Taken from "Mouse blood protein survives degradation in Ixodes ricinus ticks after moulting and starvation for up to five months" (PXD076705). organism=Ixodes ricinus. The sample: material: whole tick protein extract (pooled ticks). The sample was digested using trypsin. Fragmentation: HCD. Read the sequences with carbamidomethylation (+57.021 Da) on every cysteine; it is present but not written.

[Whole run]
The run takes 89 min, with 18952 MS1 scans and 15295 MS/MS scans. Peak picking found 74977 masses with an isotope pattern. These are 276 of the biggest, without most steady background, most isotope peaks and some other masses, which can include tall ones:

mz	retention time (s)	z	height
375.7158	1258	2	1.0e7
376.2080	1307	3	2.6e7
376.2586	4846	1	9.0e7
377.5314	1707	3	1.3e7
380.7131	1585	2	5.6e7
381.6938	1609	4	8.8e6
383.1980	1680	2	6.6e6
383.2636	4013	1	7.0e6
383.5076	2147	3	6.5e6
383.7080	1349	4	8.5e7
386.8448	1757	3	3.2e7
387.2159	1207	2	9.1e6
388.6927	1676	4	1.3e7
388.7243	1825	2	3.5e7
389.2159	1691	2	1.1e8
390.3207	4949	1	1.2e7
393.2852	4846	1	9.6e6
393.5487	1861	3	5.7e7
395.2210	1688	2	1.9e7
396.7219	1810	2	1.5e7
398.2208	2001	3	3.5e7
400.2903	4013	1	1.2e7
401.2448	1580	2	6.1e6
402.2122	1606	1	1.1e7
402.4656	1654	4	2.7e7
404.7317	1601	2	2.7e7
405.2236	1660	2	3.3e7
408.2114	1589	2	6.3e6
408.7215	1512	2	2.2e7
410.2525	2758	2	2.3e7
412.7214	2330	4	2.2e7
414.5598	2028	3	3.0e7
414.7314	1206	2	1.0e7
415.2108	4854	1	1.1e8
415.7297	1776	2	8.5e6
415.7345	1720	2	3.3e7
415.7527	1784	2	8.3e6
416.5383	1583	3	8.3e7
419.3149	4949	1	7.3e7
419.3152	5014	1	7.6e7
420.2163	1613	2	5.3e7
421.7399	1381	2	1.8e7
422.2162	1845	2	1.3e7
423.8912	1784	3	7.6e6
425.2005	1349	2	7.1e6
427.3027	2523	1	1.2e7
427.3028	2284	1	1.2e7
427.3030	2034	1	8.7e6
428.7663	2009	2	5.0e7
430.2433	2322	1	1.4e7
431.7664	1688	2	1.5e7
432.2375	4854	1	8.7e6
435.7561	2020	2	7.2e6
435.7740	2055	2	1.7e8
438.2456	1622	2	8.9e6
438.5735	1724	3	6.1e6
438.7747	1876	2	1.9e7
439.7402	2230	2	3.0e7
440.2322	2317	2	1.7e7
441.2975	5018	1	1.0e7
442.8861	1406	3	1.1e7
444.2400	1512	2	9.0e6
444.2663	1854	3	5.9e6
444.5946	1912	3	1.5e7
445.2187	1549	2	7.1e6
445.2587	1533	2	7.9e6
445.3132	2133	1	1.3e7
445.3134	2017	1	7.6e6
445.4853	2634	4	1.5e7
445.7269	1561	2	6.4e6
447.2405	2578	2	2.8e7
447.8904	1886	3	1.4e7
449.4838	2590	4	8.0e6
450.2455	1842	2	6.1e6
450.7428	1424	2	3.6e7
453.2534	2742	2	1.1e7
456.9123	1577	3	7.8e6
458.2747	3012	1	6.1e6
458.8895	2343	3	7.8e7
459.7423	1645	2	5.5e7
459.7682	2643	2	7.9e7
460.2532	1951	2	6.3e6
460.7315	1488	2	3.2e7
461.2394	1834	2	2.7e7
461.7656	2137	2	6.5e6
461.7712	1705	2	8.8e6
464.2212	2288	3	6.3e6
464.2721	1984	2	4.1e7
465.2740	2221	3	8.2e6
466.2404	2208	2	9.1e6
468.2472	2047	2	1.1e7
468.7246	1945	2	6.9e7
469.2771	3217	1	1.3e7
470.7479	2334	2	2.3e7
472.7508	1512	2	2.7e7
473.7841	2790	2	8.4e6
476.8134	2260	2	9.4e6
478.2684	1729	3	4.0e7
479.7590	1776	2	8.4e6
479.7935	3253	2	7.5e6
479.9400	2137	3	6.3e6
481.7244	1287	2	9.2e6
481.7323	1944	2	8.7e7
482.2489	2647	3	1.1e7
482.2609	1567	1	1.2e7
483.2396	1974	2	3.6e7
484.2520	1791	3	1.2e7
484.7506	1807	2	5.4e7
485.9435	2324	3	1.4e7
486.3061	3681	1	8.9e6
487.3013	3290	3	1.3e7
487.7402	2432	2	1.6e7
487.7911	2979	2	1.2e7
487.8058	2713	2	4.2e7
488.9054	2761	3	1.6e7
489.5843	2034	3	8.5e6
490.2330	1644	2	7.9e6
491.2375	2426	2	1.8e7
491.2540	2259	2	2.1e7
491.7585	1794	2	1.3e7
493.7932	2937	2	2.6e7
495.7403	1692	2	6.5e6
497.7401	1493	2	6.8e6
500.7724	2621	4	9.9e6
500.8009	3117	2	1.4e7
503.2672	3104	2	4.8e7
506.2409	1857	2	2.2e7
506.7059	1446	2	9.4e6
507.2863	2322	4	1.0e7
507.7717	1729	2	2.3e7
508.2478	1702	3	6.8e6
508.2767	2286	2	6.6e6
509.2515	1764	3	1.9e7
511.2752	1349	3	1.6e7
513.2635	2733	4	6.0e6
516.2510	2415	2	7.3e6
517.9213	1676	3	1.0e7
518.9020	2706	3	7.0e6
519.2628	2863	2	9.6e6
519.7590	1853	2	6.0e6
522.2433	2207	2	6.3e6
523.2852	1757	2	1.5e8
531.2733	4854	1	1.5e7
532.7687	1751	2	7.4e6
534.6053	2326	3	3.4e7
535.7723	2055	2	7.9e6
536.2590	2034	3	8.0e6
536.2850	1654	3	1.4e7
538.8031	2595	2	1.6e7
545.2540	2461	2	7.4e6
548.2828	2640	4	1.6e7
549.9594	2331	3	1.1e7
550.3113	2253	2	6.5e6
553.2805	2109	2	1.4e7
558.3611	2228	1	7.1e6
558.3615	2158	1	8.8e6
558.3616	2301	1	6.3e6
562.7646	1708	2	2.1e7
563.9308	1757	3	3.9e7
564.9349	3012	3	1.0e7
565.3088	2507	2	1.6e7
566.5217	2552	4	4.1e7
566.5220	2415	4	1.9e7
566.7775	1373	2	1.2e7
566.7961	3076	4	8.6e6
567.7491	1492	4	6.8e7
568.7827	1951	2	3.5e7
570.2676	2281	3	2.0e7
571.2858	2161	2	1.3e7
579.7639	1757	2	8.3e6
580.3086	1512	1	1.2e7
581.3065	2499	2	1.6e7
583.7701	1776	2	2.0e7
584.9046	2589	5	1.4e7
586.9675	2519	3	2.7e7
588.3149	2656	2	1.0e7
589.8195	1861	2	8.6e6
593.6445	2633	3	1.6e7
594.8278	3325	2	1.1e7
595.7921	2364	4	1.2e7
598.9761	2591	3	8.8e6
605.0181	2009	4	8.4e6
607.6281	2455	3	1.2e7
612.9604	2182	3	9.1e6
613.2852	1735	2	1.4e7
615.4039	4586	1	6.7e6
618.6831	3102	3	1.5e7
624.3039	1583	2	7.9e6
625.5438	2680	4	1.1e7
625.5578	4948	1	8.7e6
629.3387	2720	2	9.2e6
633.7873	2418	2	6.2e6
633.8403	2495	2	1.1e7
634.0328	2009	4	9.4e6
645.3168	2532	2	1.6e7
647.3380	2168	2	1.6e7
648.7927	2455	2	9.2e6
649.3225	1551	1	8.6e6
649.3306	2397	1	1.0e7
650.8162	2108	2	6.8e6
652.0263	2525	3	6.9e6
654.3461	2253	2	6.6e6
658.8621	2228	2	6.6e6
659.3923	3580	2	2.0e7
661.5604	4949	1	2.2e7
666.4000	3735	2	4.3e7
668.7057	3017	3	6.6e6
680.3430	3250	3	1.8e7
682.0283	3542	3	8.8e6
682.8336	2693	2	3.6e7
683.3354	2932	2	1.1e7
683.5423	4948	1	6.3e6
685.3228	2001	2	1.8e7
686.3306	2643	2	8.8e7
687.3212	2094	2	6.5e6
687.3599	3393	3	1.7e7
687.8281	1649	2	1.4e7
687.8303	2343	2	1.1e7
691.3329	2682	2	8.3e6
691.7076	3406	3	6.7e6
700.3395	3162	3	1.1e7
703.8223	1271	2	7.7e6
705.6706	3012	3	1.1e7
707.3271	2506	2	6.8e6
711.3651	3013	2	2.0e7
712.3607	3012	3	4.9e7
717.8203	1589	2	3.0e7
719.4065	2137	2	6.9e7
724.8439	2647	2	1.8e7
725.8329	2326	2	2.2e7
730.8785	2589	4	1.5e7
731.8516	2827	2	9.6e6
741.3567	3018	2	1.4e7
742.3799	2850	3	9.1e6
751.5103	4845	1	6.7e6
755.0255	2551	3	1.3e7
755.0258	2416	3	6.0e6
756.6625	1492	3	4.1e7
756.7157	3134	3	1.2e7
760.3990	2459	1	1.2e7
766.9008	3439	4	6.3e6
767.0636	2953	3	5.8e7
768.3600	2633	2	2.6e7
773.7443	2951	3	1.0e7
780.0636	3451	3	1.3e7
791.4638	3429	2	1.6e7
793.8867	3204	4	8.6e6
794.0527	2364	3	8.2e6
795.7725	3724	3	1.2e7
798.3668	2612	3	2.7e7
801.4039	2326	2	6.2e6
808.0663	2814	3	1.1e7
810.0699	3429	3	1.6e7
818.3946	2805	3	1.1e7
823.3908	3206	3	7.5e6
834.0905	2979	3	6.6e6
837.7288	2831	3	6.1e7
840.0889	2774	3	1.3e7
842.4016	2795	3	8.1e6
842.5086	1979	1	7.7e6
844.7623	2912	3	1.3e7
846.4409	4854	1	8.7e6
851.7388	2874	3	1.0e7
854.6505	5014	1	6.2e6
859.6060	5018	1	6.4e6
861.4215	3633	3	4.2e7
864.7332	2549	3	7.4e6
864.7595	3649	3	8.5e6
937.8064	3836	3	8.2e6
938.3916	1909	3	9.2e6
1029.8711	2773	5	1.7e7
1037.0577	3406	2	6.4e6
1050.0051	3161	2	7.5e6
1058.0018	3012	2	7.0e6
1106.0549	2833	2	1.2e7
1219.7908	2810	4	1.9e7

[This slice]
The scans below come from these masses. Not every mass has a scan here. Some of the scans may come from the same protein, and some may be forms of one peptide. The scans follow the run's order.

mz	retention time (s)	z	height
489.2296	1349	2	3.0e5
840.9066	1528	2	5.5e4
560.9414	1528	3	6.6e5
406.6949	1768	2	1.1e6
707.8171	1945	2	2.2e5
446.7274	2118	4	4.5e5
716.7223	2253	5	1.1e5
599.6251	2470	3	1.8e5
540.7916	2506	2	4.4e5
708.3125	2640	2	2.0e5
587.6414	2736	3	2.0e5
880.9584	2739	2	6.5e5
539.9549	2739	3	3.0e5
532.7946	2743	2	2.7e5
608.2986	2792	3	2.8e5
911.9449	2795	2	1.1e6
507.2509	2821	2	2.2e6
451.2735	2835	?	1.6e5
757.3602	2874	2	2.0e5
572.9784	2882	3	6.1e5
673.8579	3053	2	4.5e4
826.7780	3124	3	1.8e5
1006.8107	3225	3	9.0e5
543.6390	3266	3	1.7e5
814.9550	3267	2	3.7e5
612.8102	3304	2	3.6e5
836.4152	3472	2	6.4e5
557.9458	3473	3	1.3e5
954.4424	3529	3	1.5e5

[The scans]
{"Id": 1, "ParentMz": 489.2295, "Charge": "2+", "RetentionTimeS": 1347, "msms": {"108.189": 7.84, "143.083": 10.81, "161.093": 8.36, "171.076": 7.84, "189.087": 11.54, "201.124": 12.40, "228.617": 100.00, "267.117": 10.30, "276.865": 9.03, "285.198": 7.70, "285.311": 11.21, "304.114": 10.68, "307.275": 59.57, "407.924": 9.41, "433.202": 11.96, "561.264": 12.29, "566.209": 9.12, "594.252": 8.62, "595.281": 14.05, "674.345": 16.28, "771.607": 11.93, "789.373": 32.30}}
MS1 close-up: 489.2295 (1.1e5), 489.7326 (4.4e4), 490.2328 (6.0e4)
Peptide call: STDLQEER
Confidence in the match: high
Protein: Aminopeptidase (A0A131Y2Q9)
Fragment ions:
  789.37 y6
  674.35 y5
  561.26 y4
  433.20 y3
  189.09 b2
  304.11 b3
  161.09 a2
  171.08 b2-H2O

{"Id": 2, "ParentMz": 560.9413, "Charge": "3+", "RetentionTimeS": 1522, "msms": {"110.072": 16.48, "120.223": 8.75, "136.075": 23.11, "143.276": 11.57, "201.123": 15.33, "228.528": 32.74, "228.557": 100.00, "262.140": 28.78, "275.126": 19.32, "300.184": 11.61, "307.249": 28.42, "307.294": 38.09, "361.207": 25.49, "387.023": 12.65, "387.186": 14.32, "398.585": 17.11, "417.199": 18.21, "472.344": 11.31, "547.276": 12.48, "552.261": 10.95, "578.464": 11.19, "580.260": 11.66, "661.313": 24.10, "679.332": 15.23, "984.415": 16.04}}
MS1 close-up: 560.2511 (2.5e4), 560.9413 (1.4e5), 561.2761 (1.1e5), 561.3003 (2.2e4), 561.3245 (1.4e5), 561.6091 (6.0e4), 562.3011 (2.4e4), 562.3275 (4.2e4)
Peptide call: HHAAYVNNLNAAEEK
Confidence in the match: fairly high
Protein: Superoxide dismutase (A0A131XZ58)
Fragment ions:
  661.31 y6
  136.08 imm(Y)
  275.13 b2
  417.20 b4
  110.07 imm(H)
  679.33 b6
  387.19 y3-H2O
  547.28 y5
  580.26 b5

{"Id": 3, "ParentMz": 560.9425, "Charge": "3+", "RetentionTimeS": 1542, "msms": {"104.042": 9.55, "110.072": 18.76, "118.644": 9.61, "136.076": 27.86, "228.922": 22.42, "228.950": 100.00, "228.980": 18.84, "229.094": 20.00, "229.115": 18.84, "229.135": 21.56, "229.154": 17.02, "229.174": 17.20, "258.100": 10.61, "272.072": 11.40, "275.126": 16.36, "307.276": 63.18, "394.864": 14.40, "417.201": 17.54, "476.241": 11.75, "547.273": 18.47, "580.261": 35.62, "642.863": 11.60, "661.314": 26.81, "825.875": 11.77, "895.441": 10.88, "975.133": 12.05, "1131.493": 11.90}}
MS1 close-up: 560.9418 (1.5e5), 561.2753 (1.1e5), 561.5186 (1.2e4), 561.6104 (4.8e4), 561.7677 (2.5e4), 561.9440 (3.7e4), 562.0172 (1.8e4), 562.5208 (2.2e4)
The same precursor as scan 2 and at about the same time. Recurring here: that scan's b2, b4, b5, y5 and y6.
Peptide call: HHAAYVNNLNAAEEK
Confidence in the match: fairly high
Protein: Superoxide dismutase (A0A131XZ58)
Fragment ions:
  580.26 b5
  136.08 imm(Y)
  661.31 y6
  110.07 imm(H)
  547.27 y5
  417.20 b4
  275.13 b2
  476.24 y4

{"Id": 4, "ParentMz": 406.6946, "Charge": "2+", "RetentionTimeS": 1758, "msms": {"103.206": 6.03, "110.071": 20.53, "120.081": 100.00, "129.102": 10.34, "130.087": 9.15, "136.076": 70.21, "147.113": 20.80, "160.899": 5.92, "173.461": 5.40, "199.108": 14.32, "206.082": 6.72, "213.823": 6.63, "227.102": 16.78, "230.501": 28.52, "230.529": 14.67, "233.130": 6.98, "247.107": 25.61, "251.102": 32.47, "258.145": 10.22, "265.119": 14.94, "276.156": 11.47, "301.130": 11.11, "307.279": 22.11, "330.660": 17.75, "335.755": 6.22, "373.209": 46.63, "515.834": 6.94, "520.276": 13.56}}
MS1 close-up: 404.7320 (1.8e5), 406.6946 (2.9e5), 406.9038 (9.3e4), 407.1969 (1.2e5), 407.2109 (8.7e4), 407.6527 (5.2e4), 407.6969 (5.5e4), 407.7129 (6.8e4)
Peptide call: not identified

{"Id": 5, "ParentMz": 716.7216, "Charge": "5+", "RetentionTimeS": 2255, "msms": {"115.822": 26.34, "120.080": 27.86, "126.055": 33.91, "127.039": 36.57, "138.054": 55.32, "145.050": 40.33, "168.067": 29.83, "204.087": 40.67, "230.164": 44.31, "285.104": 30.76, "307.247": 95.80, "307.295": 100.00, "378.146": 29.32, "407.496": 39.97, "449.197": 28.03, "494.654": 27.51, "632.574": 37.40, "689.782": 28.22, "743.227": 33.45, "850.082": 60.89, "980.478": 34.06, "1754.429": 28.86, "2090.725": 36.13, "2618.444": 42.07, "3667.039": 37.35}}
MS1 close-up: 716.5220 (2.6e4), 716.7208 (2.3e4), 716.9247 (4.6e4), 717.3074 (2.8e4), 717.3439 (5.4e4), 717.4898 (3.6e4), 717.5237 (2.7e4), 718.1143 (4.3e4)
Peptide call: unidentified

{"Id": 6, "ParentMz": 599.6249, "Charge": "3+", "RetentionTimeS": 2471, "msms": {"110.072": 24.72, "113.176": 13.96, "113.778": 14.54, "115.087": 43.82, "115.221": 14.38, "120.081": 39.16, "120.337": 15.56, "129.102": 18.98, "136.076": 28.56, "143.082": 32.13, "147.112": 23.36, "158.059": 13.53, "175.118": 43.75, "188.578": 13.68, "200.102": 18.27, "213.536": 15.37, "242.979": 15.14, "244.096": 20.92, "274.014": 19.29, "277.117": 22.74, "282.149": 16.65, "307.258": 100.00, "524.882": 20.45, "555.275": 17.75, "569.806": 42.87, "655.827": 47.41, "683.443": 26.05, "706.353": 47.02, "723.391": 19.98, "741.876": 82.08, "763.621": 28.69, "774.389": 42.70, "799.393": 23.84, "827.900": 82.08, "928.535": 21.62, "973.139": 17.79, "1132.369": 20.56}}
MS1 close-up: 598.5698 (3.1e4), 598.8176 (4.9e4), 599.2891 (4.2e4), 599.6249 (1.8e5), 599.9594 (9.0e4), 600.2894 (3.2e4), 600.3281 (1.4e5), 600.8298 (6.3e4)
Peptide call: AAGDATGDMFEVSTIRR
Confidence in the match: fairly high
Protein: Putative aminopeptidase (A0A131XPI3)
Fragment ions:
  741.88 y13++
  827.90 y15++
  655.83 y11++
  706.35 y12++
  115.09 a2
  175.12 y1
  569.81 y9++
  120.08 imm(F)
  143.08 b2
  799.39 y14++
  277.12 int(FE)
  200.10 b3

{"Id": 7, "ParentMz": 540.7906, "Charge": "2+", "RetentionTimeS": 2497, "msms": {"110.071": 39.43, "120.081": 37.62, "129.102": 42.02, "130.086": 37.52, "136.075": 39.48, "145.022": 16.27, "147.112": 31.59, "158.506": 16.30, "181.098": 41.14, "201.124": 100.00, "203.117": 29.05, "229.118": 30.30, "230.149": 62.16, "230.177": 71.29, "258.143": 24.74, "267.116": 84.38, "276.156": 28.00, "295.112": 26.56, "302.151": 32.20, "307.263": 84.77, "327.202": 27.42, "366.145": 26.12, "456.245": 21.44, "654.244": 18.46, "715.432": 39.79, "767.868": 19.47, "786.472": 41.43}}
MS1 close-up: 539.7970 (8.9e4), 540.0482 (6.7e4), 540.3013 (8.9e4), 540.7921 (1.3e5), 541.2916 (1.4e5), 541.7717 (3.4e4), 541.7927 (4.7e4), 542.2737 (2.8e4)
Peptide call: M(ox)FAAALALEK
Confidence in the match: fairly high
Protein: Putative aminopeptidase (A0A131XPI3)
Fragment ions:
  267.12 a2
  129.10 y1-H2O
  786.47 y8
  715.43 y7
  120.08 imm(F)
  130.09 y1-NH3
  302.15 b3-CH4SO
  147.11 y1
  276.16 y2
  327.20 int(AAAL)
  295.11 b2
  366.15 b3
  258.14 y2-H2O

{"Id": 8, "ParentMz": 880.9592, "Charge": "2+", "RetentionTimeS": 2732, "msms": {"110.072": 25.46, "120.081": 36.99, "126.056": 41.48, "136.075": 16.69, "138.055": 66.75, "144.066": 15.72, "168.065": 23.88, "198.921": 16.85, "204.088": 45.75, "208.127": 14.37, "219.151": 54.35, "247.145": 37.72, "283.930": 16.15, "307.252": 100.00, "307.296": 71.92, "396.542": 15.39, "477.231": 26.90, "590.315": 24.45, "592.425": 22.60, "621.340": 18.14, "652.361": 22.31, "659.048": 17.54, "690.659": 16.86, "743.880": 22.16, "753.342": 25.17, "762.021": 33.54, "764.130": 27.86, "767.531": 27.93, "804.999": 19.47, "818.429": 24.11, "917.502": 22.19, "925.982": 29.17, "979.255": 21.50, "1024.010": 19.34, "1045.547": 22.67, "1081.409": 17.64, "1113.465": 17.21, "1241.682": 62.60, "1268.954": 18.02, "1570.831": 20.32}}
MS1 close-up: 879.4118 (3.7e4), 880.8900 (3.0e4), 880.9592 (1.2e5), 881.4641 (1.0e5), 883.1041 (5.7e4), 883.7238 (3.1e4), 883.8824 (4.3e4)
Peptide call: VFEGSPVQVEVISNEK
Confidence in the match: fairly high
Protein: Putative aminopeptidase (A0A131XPI3)
Fragment ions:
  1241.68 y11
  219.15 a2
  247.15 b2
  120.08 imm(F)
  477.23 y4
  590.32 y5
  818.43 y7
  1045.55 y9
  917.50 y8
  621.34 y11++

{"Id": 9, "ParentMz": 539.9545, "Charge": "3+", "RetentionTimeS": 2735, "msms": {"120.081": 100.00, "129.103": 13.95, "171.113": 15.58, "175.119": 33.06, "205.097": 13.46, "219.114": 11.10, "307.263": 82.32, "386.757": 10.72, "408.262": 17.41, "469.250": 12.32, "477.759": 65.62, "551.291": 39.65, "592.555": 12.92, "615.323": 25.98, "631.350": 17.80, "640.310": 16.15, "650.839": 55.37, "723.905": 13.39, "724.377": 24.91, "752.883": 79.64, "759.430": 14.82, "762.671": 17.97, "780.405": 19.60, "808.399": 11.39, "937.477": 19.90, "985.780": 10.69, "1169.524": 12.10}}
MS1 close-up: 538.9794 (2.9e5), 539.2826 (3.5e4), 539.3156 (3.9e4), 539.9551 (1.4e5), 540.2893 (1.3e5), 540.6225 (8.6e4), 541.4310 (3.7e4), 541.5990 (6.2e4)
Peptide call: LGFAQFPSLPNRDR
Confidence in the match: high
Protein: Putative aminopeptidase (A0A131XPI3)
Fragment ions:
  120.08 imm(F)
  752.88 y13++
  477.76 y8++
  650.84 y11++
  551.29 y9++
  175.12 y1
  615.32 y10++
  724.38 y12++
  937.48 y8-NH3
  640.31 y5-NH3
  171.11 b2
  205.10 int(GF)
  469.25 y8-NH3++
  219.11 int(FA)

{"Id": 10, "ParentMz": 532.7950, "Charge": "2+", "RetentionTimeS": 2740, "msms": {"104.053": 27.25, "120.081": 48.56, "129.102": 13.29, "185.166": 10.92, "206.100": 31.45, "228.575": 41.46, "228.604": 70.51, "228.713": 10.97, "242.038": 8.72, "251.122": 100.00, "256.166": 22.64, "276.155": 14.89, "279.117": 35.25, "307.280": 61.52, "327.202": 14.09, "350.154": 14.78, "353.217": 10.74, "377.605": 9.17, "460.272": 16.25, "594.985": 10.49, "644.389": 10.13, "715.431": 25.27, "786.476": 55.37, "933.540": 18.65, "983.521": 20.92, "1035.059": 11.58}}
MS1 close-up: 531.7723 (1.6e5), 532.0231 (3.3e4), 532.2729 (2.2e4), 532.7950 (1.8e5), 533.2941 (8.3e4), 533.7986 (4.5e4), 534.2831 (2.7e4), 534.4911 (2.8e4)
Against scan 7, the neutral mass is about 15.99 Da lighter. The peaks in common include scan 7's y2, y7 and y8. Moved by the same mass: that scan's b2 to 279.12, b3 to 350.15.
Peptide call: MFAAALALEK
Confidence in the match: high
Protein: Putative aminopeptidase (A0A131XPI3)
Fragment ions:
  251.12 a2
  786.48 y8
  120.08 imm(F)
  279.12 b2
  104.05 imm(M)
  715.43 y7
  256.17 int(AAL)
  933.54 y9
  460.27 y4
  276.16 y2
  350.15 b3
  327.20 int(AAAL)
  129.10 y1-H2O
  644.39 y6

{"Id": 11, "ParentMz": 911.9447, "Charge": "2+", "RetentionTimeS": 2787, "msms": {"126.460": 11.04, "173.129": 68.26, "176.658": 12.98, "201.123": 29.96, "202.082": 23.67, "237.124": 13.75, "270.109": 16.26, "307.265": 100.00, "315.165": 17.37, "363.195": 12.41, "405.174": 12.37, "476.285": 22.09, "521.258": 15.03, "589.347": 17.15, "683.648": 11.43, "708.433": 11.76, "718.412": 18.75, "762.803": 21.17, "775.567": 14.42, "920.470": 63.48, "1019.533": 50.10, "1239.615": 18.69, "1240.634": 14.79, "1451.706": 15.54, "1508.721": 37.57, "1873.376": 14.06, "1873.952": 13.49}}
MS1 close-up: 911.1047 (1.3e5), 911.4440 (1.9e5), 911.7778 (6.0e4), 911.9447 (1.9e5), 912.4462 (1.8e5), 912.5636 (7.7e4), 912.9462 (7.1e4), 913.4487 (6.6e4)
Peptide call: NSIGPDGYVSDEIITSR
Confidence in the match: high
Protein: Putative aminopeptidase (A0A131XPI3)
Fragment ions:
  173.13 int(SI-CO)
  920.47 y8
  1019.53 y9
  1508.72 y14
  201.12 int(SI)
  202.08 b2
  476.29 y4
  718.41 y6
  1239.62 y11
  315.17 b3
  270.11 int(GPD)
  1451.71 y13
  363.20 y3

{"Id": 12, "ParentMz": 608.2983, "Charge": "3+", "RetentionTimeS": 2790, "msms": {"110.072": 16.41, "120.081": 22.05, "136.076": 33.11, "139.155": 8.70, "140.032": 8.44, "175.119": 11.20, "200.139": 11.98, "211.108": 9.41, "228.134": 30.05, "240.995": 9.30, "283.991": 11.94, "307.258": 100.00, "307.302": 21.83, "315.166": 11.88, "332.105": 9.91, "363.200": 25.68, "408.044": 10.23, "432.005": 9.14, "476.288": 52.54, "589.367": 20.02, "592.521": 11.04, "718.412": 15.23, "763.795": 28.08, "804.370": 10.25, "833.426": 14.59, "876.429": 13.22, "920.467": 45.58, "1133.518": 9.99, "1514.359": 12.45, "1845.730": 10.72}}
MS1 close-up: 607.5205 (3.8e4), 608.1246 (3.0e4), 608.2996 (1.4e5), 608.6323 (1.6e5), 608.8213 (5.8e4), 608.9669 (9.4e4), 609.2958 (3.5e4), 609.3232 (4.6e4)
Same neutral mass as scan 11, at another charge and at about the same time. The peaks in common include that scan's b3, y3, y4, y6 and y8.
Peptide call: NSIGPDGYVSDEIITSR
Confidence in the match: fairly high
Protein: Putative aminopeptidase (A0A131XPI3)
Fragment ions:
  476.29 y4
  920.47 y8
  136.08 imm(Y)
  363.20 y3
  589.37 y5
  718.41 y6
  833.43 y7
  315.17 b3
  175.12 y1

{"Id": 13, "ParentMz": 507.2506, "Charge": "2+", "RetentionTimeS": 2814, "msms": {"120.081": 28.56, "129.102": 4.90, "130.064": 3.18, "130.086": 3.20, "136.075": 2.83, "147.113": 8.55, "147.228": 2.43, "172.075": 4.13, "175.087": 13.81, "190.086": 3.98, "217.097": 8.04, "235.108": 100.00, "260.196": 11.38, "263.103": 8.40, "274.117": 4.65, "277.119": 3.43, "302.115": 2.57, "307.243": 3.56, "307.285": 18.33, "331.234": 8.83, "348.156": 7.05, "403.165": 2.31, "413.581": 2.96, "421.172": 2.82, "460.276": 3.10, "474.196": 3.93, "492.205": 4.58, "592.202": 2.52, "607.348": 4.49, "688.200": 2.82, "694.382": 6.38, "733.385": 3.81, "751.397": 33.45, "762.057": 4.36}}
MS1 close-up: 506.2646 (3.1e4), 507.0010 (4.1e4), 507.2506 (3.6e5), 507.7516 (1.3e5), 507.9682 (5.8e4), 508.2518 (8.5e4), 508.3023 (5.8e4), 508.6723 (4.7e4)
Peptide call: DFGSFEALK
Confidence in the match: high
Protein: Superoxide dismutase (A0A131XZ58)
Fragment ions:
  235.11 a2
  751.40 y7
  120.08 imm(F)
  260.20 y2
  331.23 y3
  147.11 y1
  263.10 b2
  348.16 int(FEA)
  694.38 y6
  129.10 y1-H2O
  607.35 y5
  733.39 y7-H2O
  277.12 int(FE)
  130.09 y1-NH3
  460.28 y4
  421.17 int(GSFE)
  302.12 b3-H2O

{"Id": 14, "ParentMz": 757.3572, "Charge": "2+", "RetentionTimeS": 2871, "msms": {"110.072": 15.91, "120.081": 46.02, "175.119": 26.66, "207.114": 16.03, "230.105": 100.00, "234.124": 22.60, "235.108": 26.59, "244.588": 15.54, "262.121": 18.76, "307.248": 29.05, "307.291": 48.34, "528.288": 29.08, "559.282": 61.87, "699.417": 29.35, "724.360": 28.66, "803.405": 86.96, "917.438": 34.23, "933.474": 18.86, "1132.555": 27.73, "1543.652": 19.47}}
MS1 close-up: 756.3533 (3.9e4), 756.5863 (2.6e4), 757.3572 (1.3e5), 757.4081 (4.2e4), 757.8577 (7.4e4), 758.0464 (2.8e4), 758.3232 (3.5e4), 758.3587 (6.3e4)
Peptide call: SFFSQNPFPGTER
Confidence in the match: high
Protein: Aminopeptidase (A0A131Y2Q9)
Fragment ions:
  803.41 y7
  559.28 y5
  120.08 imm(F)
  917.44 y8
  175.12 y1
  235.11 b2
  207.11 a2

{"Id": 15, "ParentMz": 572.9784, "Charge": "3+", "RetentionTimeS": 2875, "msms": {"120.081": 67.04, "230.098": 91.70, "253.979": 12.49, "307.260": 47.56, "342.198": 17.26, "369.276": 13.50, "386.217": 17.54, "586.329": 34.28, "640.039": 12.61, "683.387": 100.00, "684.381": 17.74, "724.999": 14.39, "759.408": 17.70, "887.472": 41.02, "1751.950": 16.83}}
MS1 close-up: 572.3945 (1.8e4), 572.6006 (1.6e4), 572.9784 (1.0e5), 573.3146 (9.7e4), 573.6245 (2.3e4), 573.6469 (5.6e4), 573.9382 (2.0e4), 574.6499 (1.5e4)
Peptide call: VDRLGFAQFPSLPNR
Confidence in the match: fairly high
Protein: Putative aminopeptidase (A0A131XPI3)
Fragment ions:
  683.39 y6
  120.08 imm(F)
  887.47 b8
  586.33 y5
  759.41 b7
  386.22 y3
  342.20 y6++

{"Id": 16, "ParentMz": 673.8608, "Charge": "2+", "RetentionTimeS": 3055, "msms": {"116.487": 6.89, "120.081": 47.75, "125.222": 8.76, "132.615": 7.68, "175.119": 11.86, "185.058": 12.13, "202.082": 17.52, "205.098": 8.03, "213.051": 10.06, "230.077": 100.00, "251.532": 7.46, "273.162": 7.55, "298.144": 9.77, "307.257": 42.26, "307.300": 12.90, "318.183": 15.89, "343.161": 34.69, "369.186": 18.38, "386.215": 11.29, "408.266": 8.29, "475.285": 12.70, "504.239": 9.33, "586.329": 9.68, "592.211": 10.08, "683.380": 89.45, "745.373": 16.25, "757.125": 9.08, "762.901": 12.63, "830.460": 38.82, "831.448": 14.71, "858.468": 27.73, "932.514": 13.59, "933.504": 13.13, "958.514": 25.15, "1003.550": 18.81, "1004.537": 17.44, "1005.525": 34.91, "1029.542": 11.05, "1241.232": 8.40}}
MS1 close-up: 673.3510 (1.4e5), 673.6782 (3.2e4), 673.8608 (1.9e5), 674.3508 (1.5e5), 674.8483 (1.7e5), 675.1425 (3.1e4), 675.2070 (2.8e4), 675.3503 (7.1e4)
Relative to scan 15, the neutral mass is about 370.21 Da lighter. The peaks in common include that scan's y3, y5 and y6.
Peptide call: LGFAQFPSLPNR
Confidence in the match: fairly high
Protein: Putative aminopeptidase (A0A131XPI3)
Fragment ions:
  683.38 y6
  120.08 imm(F)
  830.46 y7
  958.51 y8
  369.19 y3-NH3
  318.18 b3
  175.12 y1
  386.22 y3
  1029.54 y9
  586.33 y5

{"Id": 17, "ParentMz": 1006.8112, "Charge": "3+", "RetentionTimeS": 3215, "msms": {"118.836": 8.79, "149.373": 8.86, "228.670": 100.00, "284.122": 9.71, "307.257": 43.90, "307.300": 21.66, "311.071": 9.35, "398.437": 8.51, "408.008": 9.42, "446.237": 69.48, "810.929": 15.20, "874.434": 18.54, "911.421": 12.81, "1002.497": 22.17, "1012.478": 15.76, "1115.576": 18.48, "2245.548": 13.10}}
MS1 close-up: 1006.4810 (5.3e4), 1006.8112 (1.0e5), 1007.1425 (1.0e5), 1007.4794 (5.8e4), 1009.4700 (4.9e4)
Peptide call: REDYTFVTGPSEYEDILQSNNLPSSR with an M+1 precursor
Confidence in the match: low
Protein: Putative aminopeptidase (A0A131XPI3), if the peptide is right
Fragment ions:
  446.24 y4
  1002.50 y9
  874.43 y8
  1115.58 y10
  1012.48 b8
  911.42 b7

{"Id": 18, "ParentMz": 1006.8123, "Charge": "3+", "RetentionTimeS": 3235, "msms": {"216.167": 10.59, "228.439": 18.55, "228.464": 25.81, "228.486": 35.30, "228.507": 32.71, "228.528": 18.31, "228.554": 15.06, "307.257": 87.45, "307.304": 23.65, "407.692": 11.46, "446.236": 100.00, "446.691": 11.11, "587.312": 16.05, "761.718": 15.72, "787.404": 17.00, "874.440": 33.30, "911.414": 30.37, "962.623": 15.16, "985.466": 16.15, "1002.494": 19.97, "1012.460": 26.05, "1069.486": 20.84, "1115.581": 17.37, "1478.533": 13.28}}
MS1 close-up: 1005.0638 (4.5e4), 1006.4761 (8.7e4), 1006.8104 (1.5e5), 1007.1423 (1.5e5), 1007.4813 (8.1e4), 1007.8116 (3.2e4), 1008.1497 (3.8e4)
Peptide call: REDYTFVTGPSEYEDILQSNNLPSSR with an M+1 precursor
Confidence in the match: fairly high
Protein: Putative aminopeptidase (A0A131XPI3)
Fragment ions:
  446.24 y4
  874.44 y8
  911.41 b7
  1012.46 b8
  1069.49 b9
  1002.49 y9
  1115.58 y10
  787.40 y7
  985.47 y9-NH3

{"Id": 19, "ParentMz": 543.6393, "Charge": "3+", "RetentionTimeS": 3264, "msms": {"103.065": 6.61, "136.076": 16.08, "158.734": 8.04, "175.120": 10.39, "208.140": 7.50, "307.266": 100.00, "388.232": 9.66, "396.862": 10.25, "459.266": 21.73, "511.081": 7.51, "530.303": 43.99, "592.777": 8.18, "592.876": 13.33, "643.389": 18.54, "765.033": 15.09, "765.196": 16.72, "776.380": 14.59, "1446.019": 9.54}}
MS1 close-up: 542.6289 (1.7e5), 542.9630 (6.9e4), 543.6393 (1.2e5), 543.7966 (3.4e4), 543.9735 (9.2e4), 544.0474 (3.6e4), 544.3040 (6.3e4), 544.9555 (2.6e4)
Peptide call: LLEQEYPLLAAVNR
Confidence in the match: fairly high
Protein: Putative aminopeptidase (A0A131XPI3)
Fragment ions:
  530.30 y5
  459.27 y4
  643.39 y6
  136.08 imm(Y)
  776.38 b6
  175.12 y1
  388.23 y3

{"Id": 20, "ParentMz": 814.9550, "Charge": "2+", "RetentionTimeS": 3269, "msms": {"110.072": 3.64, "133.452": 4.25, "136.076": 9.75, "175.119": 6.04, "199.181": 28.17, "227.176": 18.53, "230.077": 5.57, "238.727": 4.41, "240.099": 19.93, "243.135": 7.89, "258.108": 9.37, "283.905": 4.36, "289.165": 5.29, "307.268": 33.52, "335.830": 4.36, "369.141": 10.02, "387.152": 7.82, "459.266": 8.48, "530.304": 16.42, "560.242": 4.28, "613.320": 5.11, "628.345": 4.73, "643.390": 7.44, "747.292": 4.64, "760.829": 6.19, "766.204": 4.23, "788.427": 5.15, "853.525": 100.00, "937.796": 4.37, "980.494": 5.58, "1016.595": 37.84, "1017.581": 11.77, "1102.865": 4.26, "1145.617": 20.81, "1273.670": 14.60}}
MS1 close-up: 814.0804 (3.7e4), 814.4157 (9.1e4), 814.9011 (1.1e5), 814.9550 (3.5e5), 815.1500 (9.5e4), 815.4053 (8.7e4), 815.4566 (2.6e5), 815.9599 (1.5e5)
The same neutral mass as scan 19, at another charge and at about the same time. Recurring here: scan 19's y1, y4, y5 and y6.
Peptide call: LLEQEYPLLAAVNR
Confidence in the match: high
Protein: Putative aminopeptidase (A0A131XPI3)
Fragment ions:
  853.53 y8
  1016.60 y9
  199.18 a2
  1145.62 y10
  240.10 int(EQ-H2O)
  227.18 b2
  530.30 y5
  369.14 int(EQE-H2O)
  136.08 imm(Y)
  258.11 int(EQ)
  459.27 y4
  243.14 int(LE)
  387.15 int(EQE)
  643.39 y6
  175.12 y1
  289.17 y2
  613.32 b5
  628.35 y11-H2O++

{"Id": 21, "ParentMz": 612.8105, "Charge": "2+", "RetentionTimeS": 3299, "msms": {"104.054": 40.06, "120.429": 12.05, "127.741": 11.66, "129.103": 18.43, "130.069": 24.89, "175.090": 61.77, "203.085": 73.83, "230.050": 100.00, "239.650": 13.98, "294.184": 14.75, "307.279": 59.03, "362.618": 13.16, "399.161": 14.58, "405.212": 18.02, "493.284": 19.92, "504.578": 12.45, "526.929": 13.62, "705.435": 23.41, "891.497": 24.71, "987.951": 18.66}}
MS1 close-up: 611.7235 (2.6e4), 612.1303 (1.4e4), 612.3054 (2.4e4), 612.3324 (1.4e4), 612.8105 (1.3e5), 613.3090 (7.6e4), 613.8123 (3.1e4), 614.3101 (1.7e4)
Peptide call: MAMADVLAQFK
Confidence in the match: high
Protein: Putative aminopeptidase (A0A131XPI3)
Fragment ions:
  203.09 b2
  175.09 a2
  104.05 imm(M)
  891.50 y8
  705.44 y6
  493.28 y4
  129.10 y1-H2O
  405.21 y3-NH3
  294.18 y2

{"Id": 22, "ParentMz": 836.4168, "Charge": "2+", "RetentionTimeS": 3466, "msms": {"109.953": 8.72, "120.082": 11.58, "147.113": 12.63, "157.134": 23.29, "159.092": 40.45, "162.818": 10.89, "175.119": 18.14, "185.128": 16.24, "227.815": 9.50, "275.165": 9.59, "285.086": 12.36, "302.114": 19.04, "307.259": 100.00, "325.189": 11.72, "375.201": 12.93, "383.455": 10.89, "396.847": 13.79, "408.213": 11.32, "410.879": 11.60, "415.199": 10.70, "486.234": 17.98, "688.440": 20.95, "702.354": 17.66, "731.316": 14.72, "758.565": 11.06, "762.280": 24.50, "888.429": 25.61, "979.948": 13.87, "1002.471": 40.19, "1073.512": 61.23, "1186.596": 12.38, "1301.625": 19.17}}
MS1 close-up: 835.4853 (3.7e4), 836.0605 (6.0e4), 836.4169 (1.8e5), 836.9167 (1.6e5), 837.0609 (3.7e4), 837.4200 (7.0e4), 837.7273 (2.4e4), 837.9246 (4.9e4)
Peptide call: AIWDIANWNNVAER
Confidence in the match: high
Protein: Superoxide dismutase (A0A131XZ58)
Fragment ions:
  1073.51 y9
  159.09 imm(W)
  1002.47 y8
  888.43 y7
  157.13 a2
  1301.63 y11
  302.11 int(WD)
  175.12 y1
  486.23 b4
  702.35 y6
  185.13 b2
  375.20 y3
  1186.60 y10
  415.20 int(IWD)

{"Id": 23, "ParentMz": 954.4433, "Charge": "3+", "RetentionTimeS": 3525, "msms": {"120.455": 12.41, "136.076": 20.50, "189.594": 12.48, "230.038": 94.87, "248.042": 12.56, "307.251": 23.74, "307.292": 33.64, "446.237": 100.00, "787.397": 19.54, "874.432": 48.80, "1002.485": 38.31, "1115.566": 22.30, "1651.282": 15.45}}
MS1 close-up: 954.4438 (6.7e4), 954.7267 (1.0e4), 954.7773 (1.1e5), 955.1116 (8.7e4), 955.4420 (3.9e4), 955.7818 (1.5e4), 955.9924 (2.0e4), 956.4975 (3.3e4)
Peptide call: EDYTFVTGPSEYEDILQSNNLPSSR
Confidence in the match: low
Protein: Putative aminopeptidase (A0A131XPI3), if the peptide is right
Fragment ions:
  446.24 y4
  874.43 y8
  1002.49 y9
  1115.57 y10
  136.08 imm(Y)
  787.40 y7

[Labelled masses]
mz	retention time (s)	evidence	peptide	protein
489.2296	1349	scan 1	STDLQEER	Aminopeptidase (A0A131Y2Q9)
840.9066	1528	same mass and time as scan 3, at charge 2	HHAAYVNNLNAAEEK	Superoxide dismutase (A0A131XZ58)
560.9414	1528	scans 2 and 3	HHAAYVNNLNAAEEK	Superoxide dismutase (A0A131XZ58)
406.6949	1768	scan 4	unknown	-
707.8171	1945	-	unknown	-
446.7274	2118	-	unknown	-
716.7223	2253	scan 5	unknown	-
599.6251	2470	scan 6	AAGDATGDMFEVSTIRR	Putative aminopeptidase (A0A131XPI3)
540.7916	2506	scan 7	M(ox)FAAALALEK	Putative aminopeptidase (A0A131XPI3)
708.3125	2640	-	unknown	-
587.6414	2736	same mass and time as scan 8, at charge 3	VFEGSPVQVEVISNEK	Putative aminopeptidase (A0A131XPI3)
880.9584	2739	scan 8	VFEGSPVQVEVISNEK	Putative aminopeptidase (A0A131XPI3)
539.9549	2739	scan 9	LGFAQFPSLPNRDR	Putative aminopeptidase (A0A131XPI3)
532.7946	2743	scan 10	MFAAALALEK	Putative aminopeptidase (A0A131XPI3)
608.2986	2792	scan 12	NSIGPDGYVSDEIITSR	Putative aminopeptidase (A0A131XPI3)
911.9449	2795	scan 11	NSIGPDGYVSDEIITSR	Putative aminopeptidase (A0A131XPI3)
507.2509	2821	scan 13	DFGSFEALK	Superoxide dismutase (A0A131XZ58)
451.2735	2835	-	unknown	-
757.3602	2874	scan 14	SFFSQNPFPGTER	Aminopeptidase (A0A131Y2Q9)
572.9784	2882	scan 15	VDRLGFAQFPSLPNR	Putative aminopeptidase (A0A131XPI3)
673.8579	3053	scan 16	LGFAQFPSLPNR	Putative aminopeptidase (A0A131XPI3)
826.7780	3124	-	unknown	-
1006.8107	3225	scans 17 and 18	REDYTFVTGPSEYEDILQSNNLPSSR with an M+1 precursor	Putative aminopeptidase (A0A131XPI3)
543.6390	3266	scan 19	LLEQEYPLLAAVNR	Putative aminopeptidase (A0A131XPI3)
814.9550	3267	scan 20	LLEQEYPLLAAVNR	Putative aminopeptidase (A0A131XPI3)
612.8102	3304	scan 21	MAMADVLAQFK	Putative aminopeptidase (A0A131XPI3)
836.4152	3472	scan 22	AIWDIANWNNVAER	Superoxide dismutase (A0A131XZ58)
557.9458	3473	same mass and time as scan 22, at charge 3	AIWDIANWNNVAER	Superoxide dismutase (A0A131XZ58)
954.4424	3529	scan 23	EDYTFVTGPSEYEDILQSNNLPSSR (uncertain)	Putative aminopeptidase (A0A131XPI3), if the peptide is right

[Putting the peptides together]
- Scans 1 and 14: 2 peptides of Aminopeptidase (A0A131Y2Q9). These scans cover residues 724-731 and 823-835 of its 865 residues.
- Scans 2, 3, 13 and 22: 3 peptides of Superoxide dismutase (A0A131XZ58). These scans cover residues 53-67, 123-131 and 202-215 of its 222 residues.
- Scans 6, 7, 8, 9, 10, 11, 12, 15, 16, 18, 19, 20 and 21: 10 peptides of Putative aminopeptidase (A0A131XPI3). These scans cover residues 80-106, 134-163, 251-267, 283-293 and 342-383 of its 446 residues. Scans 17 and 23 may belong here too.